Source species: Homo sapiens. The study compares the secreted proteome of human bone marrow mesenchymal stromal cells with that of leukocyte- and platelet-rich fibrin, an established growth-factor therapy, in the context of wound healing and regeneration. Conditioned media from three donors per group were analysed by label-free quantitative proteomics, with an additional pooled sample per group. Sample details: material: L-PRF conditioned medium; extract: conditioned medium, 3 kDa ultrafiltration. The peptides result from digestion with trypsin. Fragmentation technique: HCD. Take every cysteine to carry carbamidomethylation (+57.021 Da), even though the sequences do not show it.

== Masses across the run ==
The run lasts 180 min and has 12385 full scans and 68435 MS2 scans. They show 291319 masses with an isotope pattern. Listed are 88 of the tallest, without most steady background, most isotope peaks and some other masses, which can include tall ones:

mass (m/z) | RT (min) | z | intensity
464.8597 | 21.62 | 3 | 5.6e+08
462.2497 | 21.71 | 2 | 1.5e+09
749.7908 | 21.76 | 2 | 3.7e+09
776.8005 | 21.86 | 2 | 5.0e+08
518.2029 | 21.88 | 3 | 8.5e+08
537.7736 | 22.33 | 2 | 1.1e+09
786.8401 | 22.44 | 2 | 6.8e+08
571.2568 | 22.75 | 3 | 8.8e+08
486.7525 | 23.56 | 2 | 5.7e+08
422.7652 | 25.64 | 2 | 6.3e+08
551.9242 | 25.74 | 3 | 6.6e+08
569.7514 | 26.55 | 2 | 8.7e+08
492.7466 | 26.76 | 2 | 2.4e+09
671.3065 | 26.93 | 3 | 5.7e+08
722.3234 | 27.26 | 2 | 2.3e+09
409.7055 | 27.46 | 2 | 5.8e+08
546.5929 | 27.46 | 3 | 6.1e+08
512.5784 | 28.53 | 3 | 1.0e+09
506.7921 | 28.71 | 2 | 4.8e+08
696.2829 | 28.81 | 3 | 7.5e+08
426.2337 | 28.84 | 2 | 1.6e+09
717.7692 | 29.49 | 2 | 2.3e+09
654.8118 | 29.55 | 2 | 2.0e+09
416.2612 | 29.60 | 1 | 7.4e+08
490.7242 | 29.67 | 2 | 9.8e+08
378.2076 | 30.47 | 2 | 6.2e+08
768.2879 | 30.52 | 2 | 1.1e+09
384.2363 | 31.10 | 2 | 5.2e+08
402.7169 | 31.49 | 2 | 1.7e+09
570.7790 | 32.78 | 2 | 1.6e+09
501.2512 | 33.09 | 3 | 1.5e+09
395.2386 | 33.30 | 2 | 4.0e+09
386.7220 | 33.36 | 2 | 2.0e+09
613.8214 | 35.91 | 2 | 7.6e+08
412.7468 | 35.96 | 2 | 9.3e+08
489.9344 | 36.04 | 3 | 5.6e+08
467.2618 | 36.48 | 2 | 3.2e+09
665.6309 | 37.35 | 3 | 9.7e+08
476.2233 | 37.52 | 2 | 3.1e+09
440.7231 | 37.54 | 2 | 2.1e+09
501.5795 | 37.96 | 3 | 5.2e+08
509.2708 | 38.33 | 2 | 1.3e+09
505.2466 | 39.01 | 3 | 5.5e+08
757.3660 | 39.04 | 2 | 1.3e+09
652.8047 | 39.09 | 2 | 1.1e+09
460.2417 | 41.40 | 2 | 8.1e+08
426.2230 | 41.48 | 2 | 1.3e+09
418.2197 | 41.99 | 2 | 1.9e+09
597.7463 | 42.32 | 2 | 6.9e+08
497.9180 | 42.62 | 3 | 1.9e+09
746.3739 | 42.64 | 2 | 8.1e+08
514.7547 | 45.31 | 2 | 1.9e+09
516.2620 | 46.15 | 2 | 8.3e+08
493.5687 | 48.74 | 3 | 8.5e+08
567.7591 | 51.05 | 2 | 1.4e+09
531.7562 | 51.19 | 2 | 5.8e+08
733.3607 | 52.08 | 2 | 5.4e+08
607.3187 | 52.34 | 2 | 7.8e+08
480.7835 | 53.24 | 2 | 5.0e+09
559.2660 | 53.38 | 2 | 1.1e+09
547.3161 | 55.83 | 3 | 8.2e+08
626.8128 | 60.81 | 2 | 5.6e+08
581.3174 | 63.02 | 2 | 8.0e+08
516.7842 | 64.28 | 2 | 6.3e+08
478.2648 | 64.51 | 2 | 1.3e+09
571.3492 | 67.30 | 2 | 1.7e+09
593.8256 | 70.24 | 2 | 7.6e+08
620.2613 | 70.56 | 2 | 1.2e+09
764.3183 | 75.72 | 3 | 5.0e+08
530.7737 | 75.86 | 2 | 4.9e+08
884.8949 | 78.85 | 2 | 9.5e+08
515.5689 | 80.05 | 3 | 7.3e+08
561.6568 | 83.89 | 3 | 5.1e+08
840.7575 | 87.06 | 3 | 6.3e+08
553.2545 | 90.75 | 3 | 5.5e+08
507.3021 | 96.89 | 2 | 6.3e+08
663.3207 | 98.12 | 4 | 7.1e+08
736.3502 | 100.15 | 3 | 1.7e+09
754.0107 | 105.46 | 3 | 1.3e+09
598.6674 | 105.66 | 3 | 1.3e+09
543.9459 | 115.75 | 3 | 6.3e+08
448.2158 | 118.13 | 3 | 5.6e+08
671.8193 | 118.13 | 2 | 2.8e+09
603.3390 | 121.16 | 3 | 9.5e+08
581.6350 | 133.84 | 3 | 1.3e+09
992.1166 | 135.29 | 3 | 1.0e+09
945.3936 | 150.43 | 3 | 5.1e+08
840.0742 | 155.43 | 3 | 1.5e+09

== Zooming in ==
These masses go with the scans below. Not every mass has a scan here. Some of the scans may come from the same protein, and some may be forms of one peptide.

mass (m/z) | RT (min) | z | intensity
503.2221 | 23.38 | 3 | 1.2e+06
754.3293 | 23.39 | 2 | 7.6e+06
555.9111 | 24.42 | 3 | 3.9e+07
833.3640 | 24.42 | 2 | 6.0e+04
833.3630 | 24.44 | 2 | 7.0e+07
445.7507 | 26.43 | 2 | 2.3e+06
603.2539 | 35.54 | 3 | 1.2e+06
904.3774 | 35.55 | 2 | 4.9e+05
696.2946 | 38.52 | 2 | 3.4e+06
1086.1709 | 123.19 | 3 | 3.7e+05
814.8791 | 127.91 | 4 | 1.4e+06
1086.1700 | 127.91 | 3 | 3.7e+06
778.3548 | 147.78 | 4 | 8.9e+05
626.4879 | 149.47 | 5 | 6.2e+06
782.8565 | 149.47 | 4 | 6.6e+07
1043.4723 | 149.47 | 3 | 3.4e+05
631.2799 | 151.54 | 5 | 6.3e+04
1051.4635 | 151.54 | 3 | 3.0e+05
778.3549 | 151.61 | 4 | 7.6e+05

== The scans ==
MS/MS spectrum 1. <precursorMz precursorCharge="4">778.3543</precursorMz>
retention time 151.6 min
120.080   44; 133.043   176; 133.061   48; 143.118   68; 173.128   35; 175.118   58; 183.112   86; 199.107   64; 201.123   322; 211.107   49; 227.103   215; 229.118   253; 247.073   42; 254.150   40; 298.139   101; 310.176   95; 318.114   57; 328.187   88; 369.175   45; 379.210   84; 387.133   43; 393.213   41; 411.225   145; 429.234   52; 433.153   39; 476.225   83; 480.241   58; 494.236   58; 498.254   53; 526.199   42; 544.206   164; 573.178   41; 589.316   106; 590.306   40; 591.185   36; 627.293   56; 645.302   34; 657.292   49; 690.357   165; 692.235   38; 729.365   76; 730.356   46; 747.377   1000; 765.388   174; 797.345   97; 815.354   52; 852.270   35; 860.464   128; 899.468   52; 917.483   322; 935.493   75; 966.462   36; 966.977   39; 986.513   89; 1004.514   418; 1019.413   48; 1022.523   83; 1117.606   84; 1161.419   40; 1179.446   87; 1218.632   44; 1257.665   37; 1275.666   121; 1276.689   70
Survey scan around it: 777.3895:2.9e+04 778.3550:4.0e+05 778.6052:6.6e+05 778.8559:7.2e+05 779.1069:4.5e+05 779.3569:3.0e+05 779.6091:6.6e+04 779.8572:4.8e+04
What each peak is: no assignments
Hits: no confident match

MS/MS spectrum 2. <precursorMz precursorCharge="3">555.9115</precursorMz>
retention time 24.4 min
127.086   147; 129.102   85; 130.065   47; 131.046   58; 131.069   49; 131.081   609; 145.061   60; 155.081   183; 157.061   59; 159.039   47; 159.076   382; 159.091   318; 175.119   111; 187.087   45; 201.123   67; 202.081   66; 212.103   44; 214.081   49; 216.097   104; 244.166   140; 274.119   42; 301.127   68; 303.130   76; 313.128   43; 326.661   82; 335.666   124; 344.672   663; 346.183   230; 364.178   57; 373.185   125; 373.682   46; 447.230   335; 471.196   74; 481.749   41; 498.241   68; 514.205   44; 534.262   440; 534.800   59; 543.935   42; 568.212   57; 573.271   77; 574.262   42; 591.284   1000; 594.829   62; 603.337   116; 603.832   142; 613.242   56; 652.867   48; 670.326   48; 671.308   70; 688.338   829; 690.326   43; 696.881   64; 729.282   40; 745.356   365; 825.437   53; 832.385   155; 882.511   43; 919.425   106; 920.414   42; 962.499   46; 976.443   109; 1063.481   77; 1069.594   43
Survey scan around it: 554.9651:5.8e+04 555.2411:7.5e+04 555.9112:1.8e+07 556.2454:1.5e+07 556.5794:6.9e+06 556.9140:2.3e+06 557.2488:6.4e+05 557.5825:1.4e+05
What each peak is:
ion	m/z
internal-GP-CO	127.086
a2	131.081
internal-GS	145.061
internal-GP	155.081
b2	159.076
imm W	159.091
y1	175.119
internal-NS	202.081
internal-GPG	212.103
b3	216.097
internal-SW	274.119
internal-WN	301.127
b4	303.130
y7-H2O++	335.666
y7++	344.672
y3	346.183
y8-H2O++	364.178
y8++	373.185
y4	447.230
b5-H2O	471.196
y5	534.262
y6-H2O	573.271
y6-NH3	574.262
y6	591.284
y7-H2O	670.326
y7-NH3	671.308
y7	688.338
y8	745.356
y9	832.385
y10	919.425
y11	976.443
y12	1063.481
Hits:
#1 SAGSWNSGSSGPGSTGNR (0.99)

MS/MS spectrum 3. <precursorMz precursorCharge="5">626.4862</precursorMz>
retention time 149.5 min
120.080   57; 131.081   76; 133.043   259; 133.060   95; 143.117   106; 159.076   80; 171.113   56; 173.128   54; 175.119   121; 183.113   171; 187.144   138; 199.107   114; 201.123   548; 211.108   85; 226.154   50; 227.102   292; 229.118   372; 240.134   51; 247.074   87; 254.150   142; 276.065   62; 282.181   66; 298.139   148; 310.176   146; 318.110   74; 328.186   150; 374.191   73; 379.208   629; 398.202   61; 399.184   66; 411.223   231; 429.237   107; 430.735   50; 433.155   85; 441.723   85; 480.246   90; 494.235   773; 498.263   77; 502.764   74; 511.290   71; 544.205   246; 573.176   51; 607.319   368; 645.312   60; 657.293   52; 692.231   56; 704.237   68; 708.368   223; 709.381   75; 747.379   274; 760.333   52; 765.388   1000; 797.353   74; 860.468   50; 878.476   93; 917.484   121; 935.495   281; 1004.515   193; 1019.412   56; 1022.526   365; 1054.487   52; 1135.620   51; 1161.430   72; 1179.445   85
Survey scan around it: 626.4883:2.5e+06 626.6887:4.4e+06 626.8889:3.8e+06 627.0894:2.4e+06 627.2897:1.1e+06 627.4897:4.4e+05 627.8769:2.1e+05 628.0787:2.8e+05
What each peak is:
ion	m/z
imm F	120.080
internal-GT-CO	131.081
imm C(cam)	133.043
internal-LG-CO	143.117
internal-GT	159.076
internal-LG	171.113
y1	175.119
internal-PE-CO	199.107
a2	201.123
b2-H2O	211.108
internal-PE	227.102
b2	229.118
internal-MD	247.074
internal-DC	276.065
internal-PEA	298.139
b3-H2O	310.176
internal-AMD	318.110
b3	328.186
y7-H2O++	374.191
y3	379.208
b4-H2O	411.223
b4	429.237
y8-H2O++	430.735
internal-TSED	433.155
y4	494.235
y10-H2O++	502.764
internal-PEAMD	544.205
y5	607.319
b6	645.312
internal-PEAMDL	657.293
y6	708.368
y7-H2O	747.379
b7	760.333
y7	765.388
y8-H2O	860.468
y8	878.476
y9-H2O	917.484
y9	935.495
y10-H2O	1004.515
b10	1019.412
y10	1022.526
y11	1135.620
b11-H2O	1161.430
b11	1179.445
Hits:
#1 EVVTSEDGSDCPEAMDLGTLSGIGTLDGFR (0.99)

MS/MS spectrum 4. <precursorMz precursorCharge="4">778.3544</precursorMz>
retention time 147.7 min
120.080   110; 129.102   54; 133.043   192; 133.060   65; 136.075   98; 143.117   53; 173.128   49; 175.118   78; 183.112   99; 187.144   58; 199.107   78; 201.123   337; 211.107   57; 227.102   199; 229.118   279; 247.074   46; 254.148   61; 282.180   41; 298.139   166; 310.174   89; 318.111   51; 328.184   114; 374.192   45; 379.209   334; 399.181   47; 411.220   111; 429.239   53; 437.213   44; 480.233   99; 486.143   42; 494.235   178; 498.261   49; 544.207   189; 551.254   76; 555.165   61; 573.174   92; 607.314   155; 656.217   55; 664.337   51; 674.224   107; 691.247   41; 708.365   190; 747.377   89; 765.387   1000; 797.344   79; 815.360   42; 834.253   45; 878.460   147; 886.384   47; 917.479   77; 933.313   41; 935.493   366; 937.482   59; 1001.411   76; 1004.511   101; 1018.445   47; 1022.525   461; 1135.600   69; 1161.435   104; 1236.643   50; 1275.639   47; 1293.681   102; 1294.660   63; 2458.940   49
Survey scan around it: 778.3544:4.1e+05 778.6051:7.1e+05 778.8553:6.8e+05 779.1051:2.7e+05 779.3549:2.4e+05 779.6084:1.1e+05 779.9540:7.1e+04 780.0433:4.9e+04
What each peak is:
ion	m/z
imm F	120.080
imm C(cam)	133.043
y1	175.118
internal-PE-CO	199.107
a2	201.123
b2-H2O	211.107
internal-PE	227.102
b2	229.118
internal-MD	247.074
internal-PEA	298.139
b3-H2O	310.174
internal-AMD	318.111
b3	328.184
y7-H2O++	374.192
y3	379.209
b4-H2O	411.220
b4	429.239
y4	494.235
b5-H2O	498.261
internal-PEAMD	544.207
y5	607.314
y6	708.365
y7-H2O	747.377
y7	765.387
y8	878.460
b9-H2O	886.384
y9-H2O	917.479
y9	935.493
b10	1001.411
y10-H2O	1004.511
y10	1022.525
y11	1135.600
b11	1161.435
y12	1236.643
y13	1293.681
Hits:
#1 EVVTSEDGSD(-18.01)CPEAMDLGTLSGIGTLDGFR (0.15)
#2 EVVTSED(-18.01)GSDCPEAMDLGTLSGIGTLDGFR (0.15)
#3 EVVTSEDGSDCPEAMD(-18.01)LGTLSGIGTLDGFR (0.15)
#4 EVVTSEDGS(-18.01)DCPEAMDLGTLSGIGTLDGFR (0.15)
#5 anything else (0.40)

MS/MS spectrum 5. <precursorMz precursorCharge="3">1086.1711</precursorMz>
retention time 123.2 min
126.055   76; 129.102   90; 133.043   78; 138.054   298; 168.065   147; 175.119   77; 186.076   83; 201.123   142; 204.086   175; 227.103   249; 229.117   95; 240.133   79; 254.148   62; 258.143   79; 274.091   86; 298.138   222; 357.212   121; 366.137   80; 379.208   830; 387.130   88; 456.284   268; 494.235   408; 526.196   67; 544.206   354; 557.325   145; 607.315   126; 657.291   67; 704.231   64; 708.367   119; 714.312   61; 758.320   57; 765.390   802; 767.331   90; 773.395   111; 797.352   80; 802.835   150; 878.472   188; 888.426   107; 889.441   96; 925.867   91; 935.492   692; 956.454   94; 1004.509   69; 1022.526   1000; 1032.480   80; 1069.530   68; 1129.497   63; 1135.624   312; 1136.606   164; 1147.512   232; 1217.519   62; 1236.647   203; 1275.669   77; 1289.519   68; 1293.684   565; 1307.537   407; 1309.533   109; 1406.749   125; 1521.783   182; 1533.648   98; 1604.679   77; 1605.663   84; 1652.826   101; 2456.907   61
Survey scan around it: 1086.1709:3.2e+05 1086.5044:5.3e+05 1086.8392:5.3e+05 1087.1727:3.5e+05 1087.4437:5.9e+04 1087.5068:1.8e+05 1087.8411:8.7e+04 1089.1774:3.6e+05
Compared with scan 3, the neutral mass is about 128.10 Da heavier. Shared peaks include scan 3's y4, y5, y6, y7, y8, y9, y10 and y11. Moved by the same mass: scan 3's b2 to 357.212 (b3 here), b3 to 456.284 (b4 here), b4 to 557.325 (b5 here), b6 to 773.395 (b7 here), b7 to 888.426 (b8 here).
What each peak is:
ion	m/z
imm C(cam)	133.043
y1	175.119
internal-VT	201.123
internal-PE	227.103
internal-EV	229.117
b2-H2O	240.133
b2	258.143
internal-PEA	298.138
b3	357.212
y3	379.208
internal-CPE	387.130
b4	456.284
y4	494.235
internal-PEAMD	544.206
b5	557.325
y5	607.315
internal-PEAMDL	657.291
y6	708.367
b14-H2O++	758.320
y7	765.390
b14++	767.331
b7	773.395
b15++	802.835
y8	878.472
b8	888.426
b17++	925.867
y9	935.492
y10-H2O	1004.509
y10	1022.526
b10	1032.480
b11-H2O	1129.497
y11	1135.624
b11	1147.512
y12	1236.647
y13-H2O	1275.669
b12-H2O	1289.519
y13	1293.684
b12	1307.537
y14	1406.749
y15	1521.783
b14	1533.648
b15	1604.679
y16	1652.826
Hits:
#1 KEVVTSEDGSDCPEAMDLGTLSGIGTLDGFR (0.99)

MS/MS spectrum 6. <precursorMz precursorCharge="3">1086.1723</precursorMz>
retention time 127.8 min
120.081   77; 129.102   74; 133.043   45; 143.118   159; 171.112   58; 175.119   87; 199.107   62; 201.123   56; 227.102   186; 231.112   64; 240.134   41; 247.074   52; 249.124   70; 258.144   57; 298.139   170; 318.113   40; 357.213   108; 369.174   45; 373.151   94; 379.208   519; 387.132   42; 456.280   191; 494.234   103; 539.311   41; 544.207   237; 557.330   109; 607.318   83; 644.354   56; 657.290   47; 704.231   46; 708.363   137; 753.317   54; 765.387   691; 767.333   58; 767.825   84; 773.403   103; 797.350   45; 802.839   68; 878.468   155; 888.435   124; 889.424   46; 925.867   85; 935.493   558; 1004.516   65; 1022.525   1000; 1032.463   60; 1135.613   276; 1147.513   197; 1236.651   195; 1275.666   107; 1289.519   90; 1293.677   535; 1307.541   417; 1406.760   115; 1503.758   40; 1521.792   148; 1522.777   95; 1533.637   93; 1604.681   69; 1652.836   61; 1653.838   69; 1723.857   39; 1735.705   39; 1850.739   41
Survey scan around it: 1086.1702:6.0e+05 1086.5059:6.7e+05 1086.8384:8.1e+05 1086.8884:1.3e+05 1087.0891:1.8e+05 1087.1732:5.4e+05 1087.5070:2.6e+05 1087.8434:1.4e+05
The same precursor as scan 5, but 5 min later. The peaks in common include scan 5's y9, y10, y11, y12, y13, y14, y15 and y16.
What each peak is:
ion	m/z
imm F	120.081
imm C(cam)	133.043
internal-LG-CO	143.118
internal-LG	171.112
y1	175.119
internal-PE-CO	199.107
internal-VT	201.123
internal-PE	227.102
b2-H2O	240.134
internal-MD	247.074
b2	258.144
internal-PEA	298.139
internal-AMD	318.113
b3	357.213
y3	379.208
internal-CPE	387.132
b4	456.280
y4	494.234
b5-H2O	539.311
internal-PEAMD	544.207
b5	557.330
y5	607.318
b6	644.354
internal-PEAMDL	657.290
y6	708.363
y7	765.387
b14++	767.333
b7	773.403
b15++	802.839
y8	878.468
b8	888.435
b17++	925.867
y9	935.493
y10-H2O	1004.516
y10	1022.525
y11	1135.613
b11	1147.513
y12	1236.651
y13-H2O	1275.666
b12-H2O	1289.519
y13	1293.677
b12	1307.541
y14	1406.760
y15-H2O	1503.758
y15	1521.792
b14	1533.637
b15	1604.681
y16	1652.836
y16 isotope	1653.838
y17	1723.857
b16	1735.705
b17	1850.739
Hits:
#1 KEVVTSEDGSDCPEAMDLGTLSGIGTLDGFR (0.99)

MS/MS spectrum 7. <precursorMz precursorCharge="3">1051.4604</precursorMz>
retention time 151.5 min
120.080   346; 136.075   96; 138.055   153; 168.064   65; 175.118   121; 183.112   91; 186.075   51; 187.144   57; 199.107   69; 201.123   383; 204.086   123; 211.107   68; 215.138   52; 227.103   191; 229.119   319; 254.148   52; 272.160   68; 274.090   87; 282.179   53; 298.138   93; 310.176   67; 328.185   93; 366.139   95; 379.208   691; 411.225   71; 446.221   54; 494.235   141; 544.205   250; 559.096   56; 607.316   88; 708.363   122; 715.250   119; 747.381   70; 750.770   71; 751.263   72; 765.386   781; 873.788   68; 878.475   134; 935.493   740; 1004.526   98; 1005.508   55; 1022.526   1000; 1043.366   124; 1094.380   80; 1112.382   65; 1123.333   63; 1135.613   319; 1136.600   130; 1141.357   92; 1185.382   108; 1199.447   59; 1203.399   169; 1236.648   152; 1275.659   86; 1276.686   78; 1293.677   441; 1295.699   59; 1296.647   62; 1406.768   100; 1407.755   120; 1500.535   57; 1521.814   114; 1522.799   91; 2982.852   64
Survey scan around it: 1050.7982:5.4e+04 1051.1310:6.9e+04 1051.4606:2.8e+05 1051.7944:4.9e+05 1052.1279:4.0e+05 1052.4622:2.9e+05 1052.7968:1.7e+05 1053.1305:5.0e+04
Compared with scan 3, the neutral mass is about 23.96 Da heavier. Recurring here: scan 3's y4, y5, y6, y7, y8, y9, y10 and y11. Shifted by that mass: scan 3's b10 to 1043.366, b11 to 1203.399.
What each peak is:
ion	m/z
imm F	120.080
y1	175.118
internal-TL-CO	187.144
internal-PE-CO	199.107
a2	201.123
b2-H2O	211.107
internal-TL	215.138
internal-PE	227.103
b2	229.119
internal-LGT-H2O	254.148
internal-LGT	272.160
internal-PEA	298.138
b3-H2O	310.176
b3	328.185
y3	379.208
b4-H2O	411.225
y4	494.235
internal-PEAMD	544.205
y5	607.316
y6	708.363
y7-H2O	747.381
y7	765.386
y8	878.475
y9	935.493
y10-H2O	1004.526
y10-NH3	1005.508
y10	1022.526
b10	1043.366
y11	1135.613
b11-H2O	1185.382
b11	1203.399
y12	1236.648
y13-H2O	1275.659
y13	1293.677
y14	1406.768
b14	1500.535
y15	1521.814
Hits:
#1 EVVTSEDGSDCPEAMDLGTLSGIGTLDGFR with an aluminium ion in place of three protons (+23.958 Da); the site is not settled (0.90)

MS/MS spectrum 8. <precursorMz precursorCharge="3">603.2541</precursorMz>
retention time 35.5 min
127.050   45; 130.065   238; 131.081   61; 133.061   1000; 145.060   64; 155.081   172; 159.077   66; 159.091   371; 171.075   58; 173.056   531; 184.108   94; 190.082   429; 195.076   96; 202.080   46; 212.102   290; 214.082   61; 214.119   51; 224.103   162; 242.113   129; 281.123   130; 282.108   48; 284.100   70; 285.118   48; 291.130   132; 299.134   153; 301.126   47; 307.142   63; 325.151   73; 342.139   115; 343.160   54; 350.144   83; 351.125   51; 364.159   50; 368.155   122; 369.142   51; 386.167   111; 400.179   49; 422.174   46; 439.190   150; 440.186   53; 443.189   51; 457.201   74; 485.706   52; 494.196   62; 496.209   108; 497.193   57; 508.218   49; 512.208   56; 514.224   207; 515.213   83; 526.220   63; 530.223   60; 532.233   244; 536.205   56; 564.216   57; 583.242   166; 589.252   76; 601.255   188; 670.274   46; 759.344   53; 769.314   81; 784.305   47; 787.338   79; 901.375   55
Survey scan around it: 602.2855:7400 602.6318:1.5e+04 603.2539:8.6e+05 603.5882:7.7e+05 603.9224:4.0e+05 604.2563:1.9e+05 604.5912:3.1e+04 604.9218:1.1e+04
What each peak is:
ion	m/z
internal-GS-H2O	127.050
internal-SA-CO	131.081
y1	133.061
internal-GS	145.060
internal-GP	155.081
internal-SA	159.077
imm W	159.091
y2-NH3	173.056
a2	184.108
y2	190.082
b2-NH3	195.076
internal-NS	202.080
b2	212.102
internal-SGP-H2O	224.103
internal-SGP	242.113
b3-H2O	281.123
b3-NH3	282.108
y3	291.130
b3	299.134
internal-WN	301.126
internal-PSSA	343.160
b4-H2O	368.155
b4-NH3	369.142
b4	386.167
internal-PSSAG	400.179
b5-H2O	439.190
b5	457.201
b6-H2O	496.209
b6-NH3	497.193
b6	514.224
y6-NH3	515.213
y6	532.233
b7-H2O	583.242
y7	589.252
b7	601.255
a8	759.344
b8-H2O	769.314
b8	787.338
b9	901.375
Hits:
#1 NPSSAGSWNSGSSGPGSTGN (0.99)

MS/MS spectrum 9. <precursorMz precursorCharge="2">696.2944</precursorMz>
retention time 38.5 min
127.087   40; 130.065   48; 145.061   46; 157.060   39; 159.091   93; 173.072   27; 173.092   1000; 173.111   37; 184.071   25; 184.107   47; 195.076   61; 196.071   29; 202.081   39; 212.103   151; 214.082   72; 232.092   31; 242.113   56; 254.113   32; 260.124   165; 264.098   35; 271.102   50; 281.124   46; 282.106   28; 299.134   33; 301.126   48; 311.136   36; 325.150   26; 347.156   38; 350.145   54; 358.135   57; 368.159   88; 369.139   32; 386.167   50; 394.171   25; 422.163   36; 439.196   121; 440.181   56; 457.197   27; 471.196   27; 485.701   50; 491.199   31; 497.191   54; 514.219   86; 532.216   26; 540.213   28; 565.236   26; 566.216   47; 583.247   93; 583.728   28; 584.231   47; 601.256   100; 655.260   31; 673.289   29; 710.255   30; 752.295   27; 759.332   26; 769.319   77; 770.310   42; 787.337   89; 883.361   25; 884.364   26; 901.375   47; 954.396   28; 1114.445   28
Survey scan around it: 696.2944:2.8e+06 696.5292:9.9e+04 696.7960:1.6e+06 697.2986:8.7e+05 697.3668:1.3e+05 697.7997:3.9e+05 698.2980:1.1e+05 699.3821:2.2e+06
Against scan 8, this peptide measures about 416.17 Da lighter. Recurring here: that scan's b2, b3, b4, b6, b7, b8 and b9. Shifted by that mass: that scan's y7 to 173.092 (y2 here).
What each peak is:
ion	m/z
internal-GS	145.061
imm W	159.091
y2	173.092
internal-NS-H2O	184.071
a2	184.107
b2-NH3	195.076
internal-NS	202.081
b2	212.103
internal-SGS-H2O	214.082
internal-SGS	232.092
y3-H2O	242.113
y3	260.124
b3-H2O	281.124
b3-NH3	282.106
b3	299.134
y4	347.156
b4-H2O	368.159
b4-NH3	369.139
b4	386.167
b5-H2O	439.196
b5-NH3	440.181
b6	514.219
b7-H2O	583.247
b7-NH3	584.231
b7	601.256
b8-H2O	769.319
b8-NH3	770.310
b8	787.337
b9-H2O	883.361
b9-H2O isotope	884.364
b9	901.375
b12-H2O	1114.445
Hits:
#1 NPSSAGSWNSGSSGP (0.99)

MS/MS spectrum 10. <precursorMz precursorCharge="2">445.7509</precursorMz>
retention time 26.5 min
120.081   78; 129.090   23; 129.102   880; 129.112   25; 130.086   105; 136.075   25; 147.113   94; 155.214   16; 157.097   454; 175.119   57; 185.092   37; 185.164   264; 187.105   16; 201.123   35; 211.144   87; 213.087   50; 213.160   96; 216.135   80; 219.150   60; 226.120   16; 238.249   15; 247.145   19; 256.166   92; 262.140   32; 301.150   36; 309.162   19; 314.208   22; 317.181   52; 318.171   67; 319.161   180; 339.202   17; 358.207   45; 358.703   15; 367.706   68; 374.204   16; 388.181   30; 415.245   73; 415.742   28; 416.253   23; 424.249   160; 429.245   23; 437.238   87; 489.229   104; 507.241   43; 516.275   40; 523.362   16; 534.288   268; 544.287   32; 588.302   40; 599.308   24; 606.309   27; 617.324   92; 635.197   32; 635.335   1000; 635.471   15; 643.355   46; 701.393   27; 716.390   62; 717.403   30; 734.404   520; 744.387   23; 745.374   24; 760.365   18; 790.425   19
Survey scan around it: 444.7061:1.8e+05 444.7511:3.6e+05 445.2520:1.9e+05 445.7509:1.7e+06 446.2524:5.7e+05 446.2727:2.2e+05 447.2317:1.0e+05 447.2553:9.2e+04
What each peak is:
ion	m/z
a1	129.102
y1-NH3	130.086
y1	147.113
b1	157.097
internal-VT	201.123
internal-SK	216.135
b2	256.166
y2	262.140
y3-H2O	301.150
internal-TSK	317.181
y6++	318.171
y3	319.161
b3-H2O	339.202
y7-H2O++	358.703
y7++	367.706
internal-TSKG	374.204
internal-SKGD	388.181
internal-VTSK	416.253
y4-H2O	429.245
parent-NH3++	437.238
y5-H2O	516.275
y5	534.288
y6-H2O	617.324
y6	635.335
y7-H2O	716.390
y7	734.404
b7	744.387
Hits:
#1 (+43.01)-LVTSKGDK (0.90)

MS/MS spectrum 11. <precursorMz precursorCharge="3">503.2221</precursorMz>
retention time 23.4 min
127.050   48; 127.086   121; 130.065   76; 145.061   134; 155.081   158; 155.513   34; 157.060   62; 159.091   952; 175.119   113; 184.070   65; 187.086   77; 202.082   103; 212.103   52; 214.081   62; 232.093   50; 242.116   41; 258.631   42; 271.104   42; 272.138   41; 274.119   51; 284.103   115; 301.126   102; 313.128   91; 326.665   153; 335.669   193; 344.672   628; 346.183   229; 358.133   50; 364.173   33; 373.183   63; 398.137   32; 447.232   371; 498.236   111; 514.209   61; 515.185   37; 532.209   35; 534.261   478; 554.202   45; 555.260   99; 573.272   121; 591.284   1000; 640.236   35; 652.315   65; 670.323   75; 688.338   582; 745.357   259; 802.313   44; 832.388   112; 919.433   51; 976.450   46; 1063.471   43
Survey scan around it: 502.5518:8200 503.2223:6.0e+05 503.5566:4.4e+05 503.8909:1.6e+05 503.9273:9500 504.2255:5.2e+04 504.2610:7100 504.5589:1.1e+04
Compared with scan 2, this peptide measures about 158.07 Da lighter. Recurring here: scan 2's y6, y7, y7++, y8, y8++, y9, y11 and y12. Moved by the same mass: scan 2's b4 to 145.061 (b2 here).
What each peak is:
ion	m/z
b2-H2O	127.050
internal-GP-CO	127.086
b2	145.061
internal-GP	155.081
imm W	159.091
y1	175.119
internal-NS-H2O	184.070
internal-NS	202.082
internal-GPG	212.103
internal-SGS-H2O	214.081
internal-SGS	232.093
y5-H2O++	258.631
y2-NH3	272.138
internal-SW	274.119
b3-H2O	313.128
y7-H2O++	335.669
y7++	344.672
y3	346.183
y8-H2O++	364.173
y8++	373.183
y4	447.232
b5-H2O	514.209
b5-NH3	515.185
b5	532.209
y5	534.261
y6-H2O	573.272
y6	591.284
y7-H2O	670.323
y7	688.338
y8	745.357
b9-H2O	802.313
y9	832.388
y11	976.450
y12	1063.471
Hits:
#1 GSWNSGSSGPGSTGNR (0.99)

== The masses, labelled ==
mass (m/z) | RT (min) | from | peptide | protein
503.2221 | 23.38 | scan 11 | GSWNSGSSGPGSTGNR | FGA
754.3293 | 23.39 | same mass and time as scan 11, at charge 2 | GSWNSGSSGPGSTGNR | FGA
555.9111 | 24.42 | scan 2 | SAGSWNSGSSGPGSTGNR | FGA
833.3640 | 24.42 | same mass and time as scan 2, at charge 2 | SAGSWNSGSSGPGSTGNR | FGA
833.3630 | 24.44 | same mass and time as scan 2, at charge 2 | SAGSWNSGSSGPGSTGNR | FGA
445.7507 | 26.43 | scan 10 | (+43.01)-LVTSKGDK | FGA
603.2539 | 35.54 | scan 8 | NPSSAGSWNSGSSGPGSTGN | FGA
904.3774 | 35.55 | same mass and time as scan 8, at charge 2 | NPSSAGSWNSGSSGPGSTGN | FGA
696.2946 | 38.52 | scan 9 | NPSSAGSWNSGSSGP | FGA
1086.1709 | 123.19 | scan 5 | KEVVTSEDGSDCPEAMDLGTLSGIGTLDGFR | FGA
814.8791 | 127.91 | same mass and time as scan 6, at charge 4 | KEVVTSEDGSDCPEAMDLGTLSGIGTLDGFR | FGA
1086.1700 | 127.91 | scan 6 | KEVVTSEDGSDCPEAMDLGTLSGIGTLDGFR | FGA
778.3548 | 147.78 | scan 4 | EVVTSEDGSD(-18.01)CPEAMDLGTLSGIGTLDGFR (only a guess) | FGA, if the peptide is right
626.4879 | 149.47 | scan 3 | EVVTSEDGSDCPEAMDLGTLSGIGTLDGFR | FGA
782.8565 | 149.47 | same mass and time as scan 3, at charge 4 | EVVTSEDGSDCPEAMDLGTLSGIGTLDGFR | FGA
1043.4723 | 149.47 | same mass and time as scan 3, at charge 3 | EVVTSEDGSDCPEAMDLGTLSGIGTLDGFR | FGA
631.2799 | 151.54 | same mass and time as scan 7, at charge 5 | EVVTSEDGSDCPEAMDLGTLSGIGTLDGFR + an aluminium ion in place of three protons (+23.958 Da) (site open) | FGA
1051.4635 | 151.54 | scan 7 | EVVTSEDGSDCPEAMDLGTLSGIGTLDGFR with an aluminium ion in place of three protons (+23.958 Da); the site is not settled | FGA
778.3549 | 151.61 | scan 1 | no label | -

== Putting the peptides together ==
- Scans 2, 3, 5, 6, 7, 8, 9, 10 and 11: 7 peptides of Fibrinogen alpha chain (FGA, P02671). These scans cover residues 288-308, 433-440 and 480-510 of its 866 residues. Scan 4 may belong here too.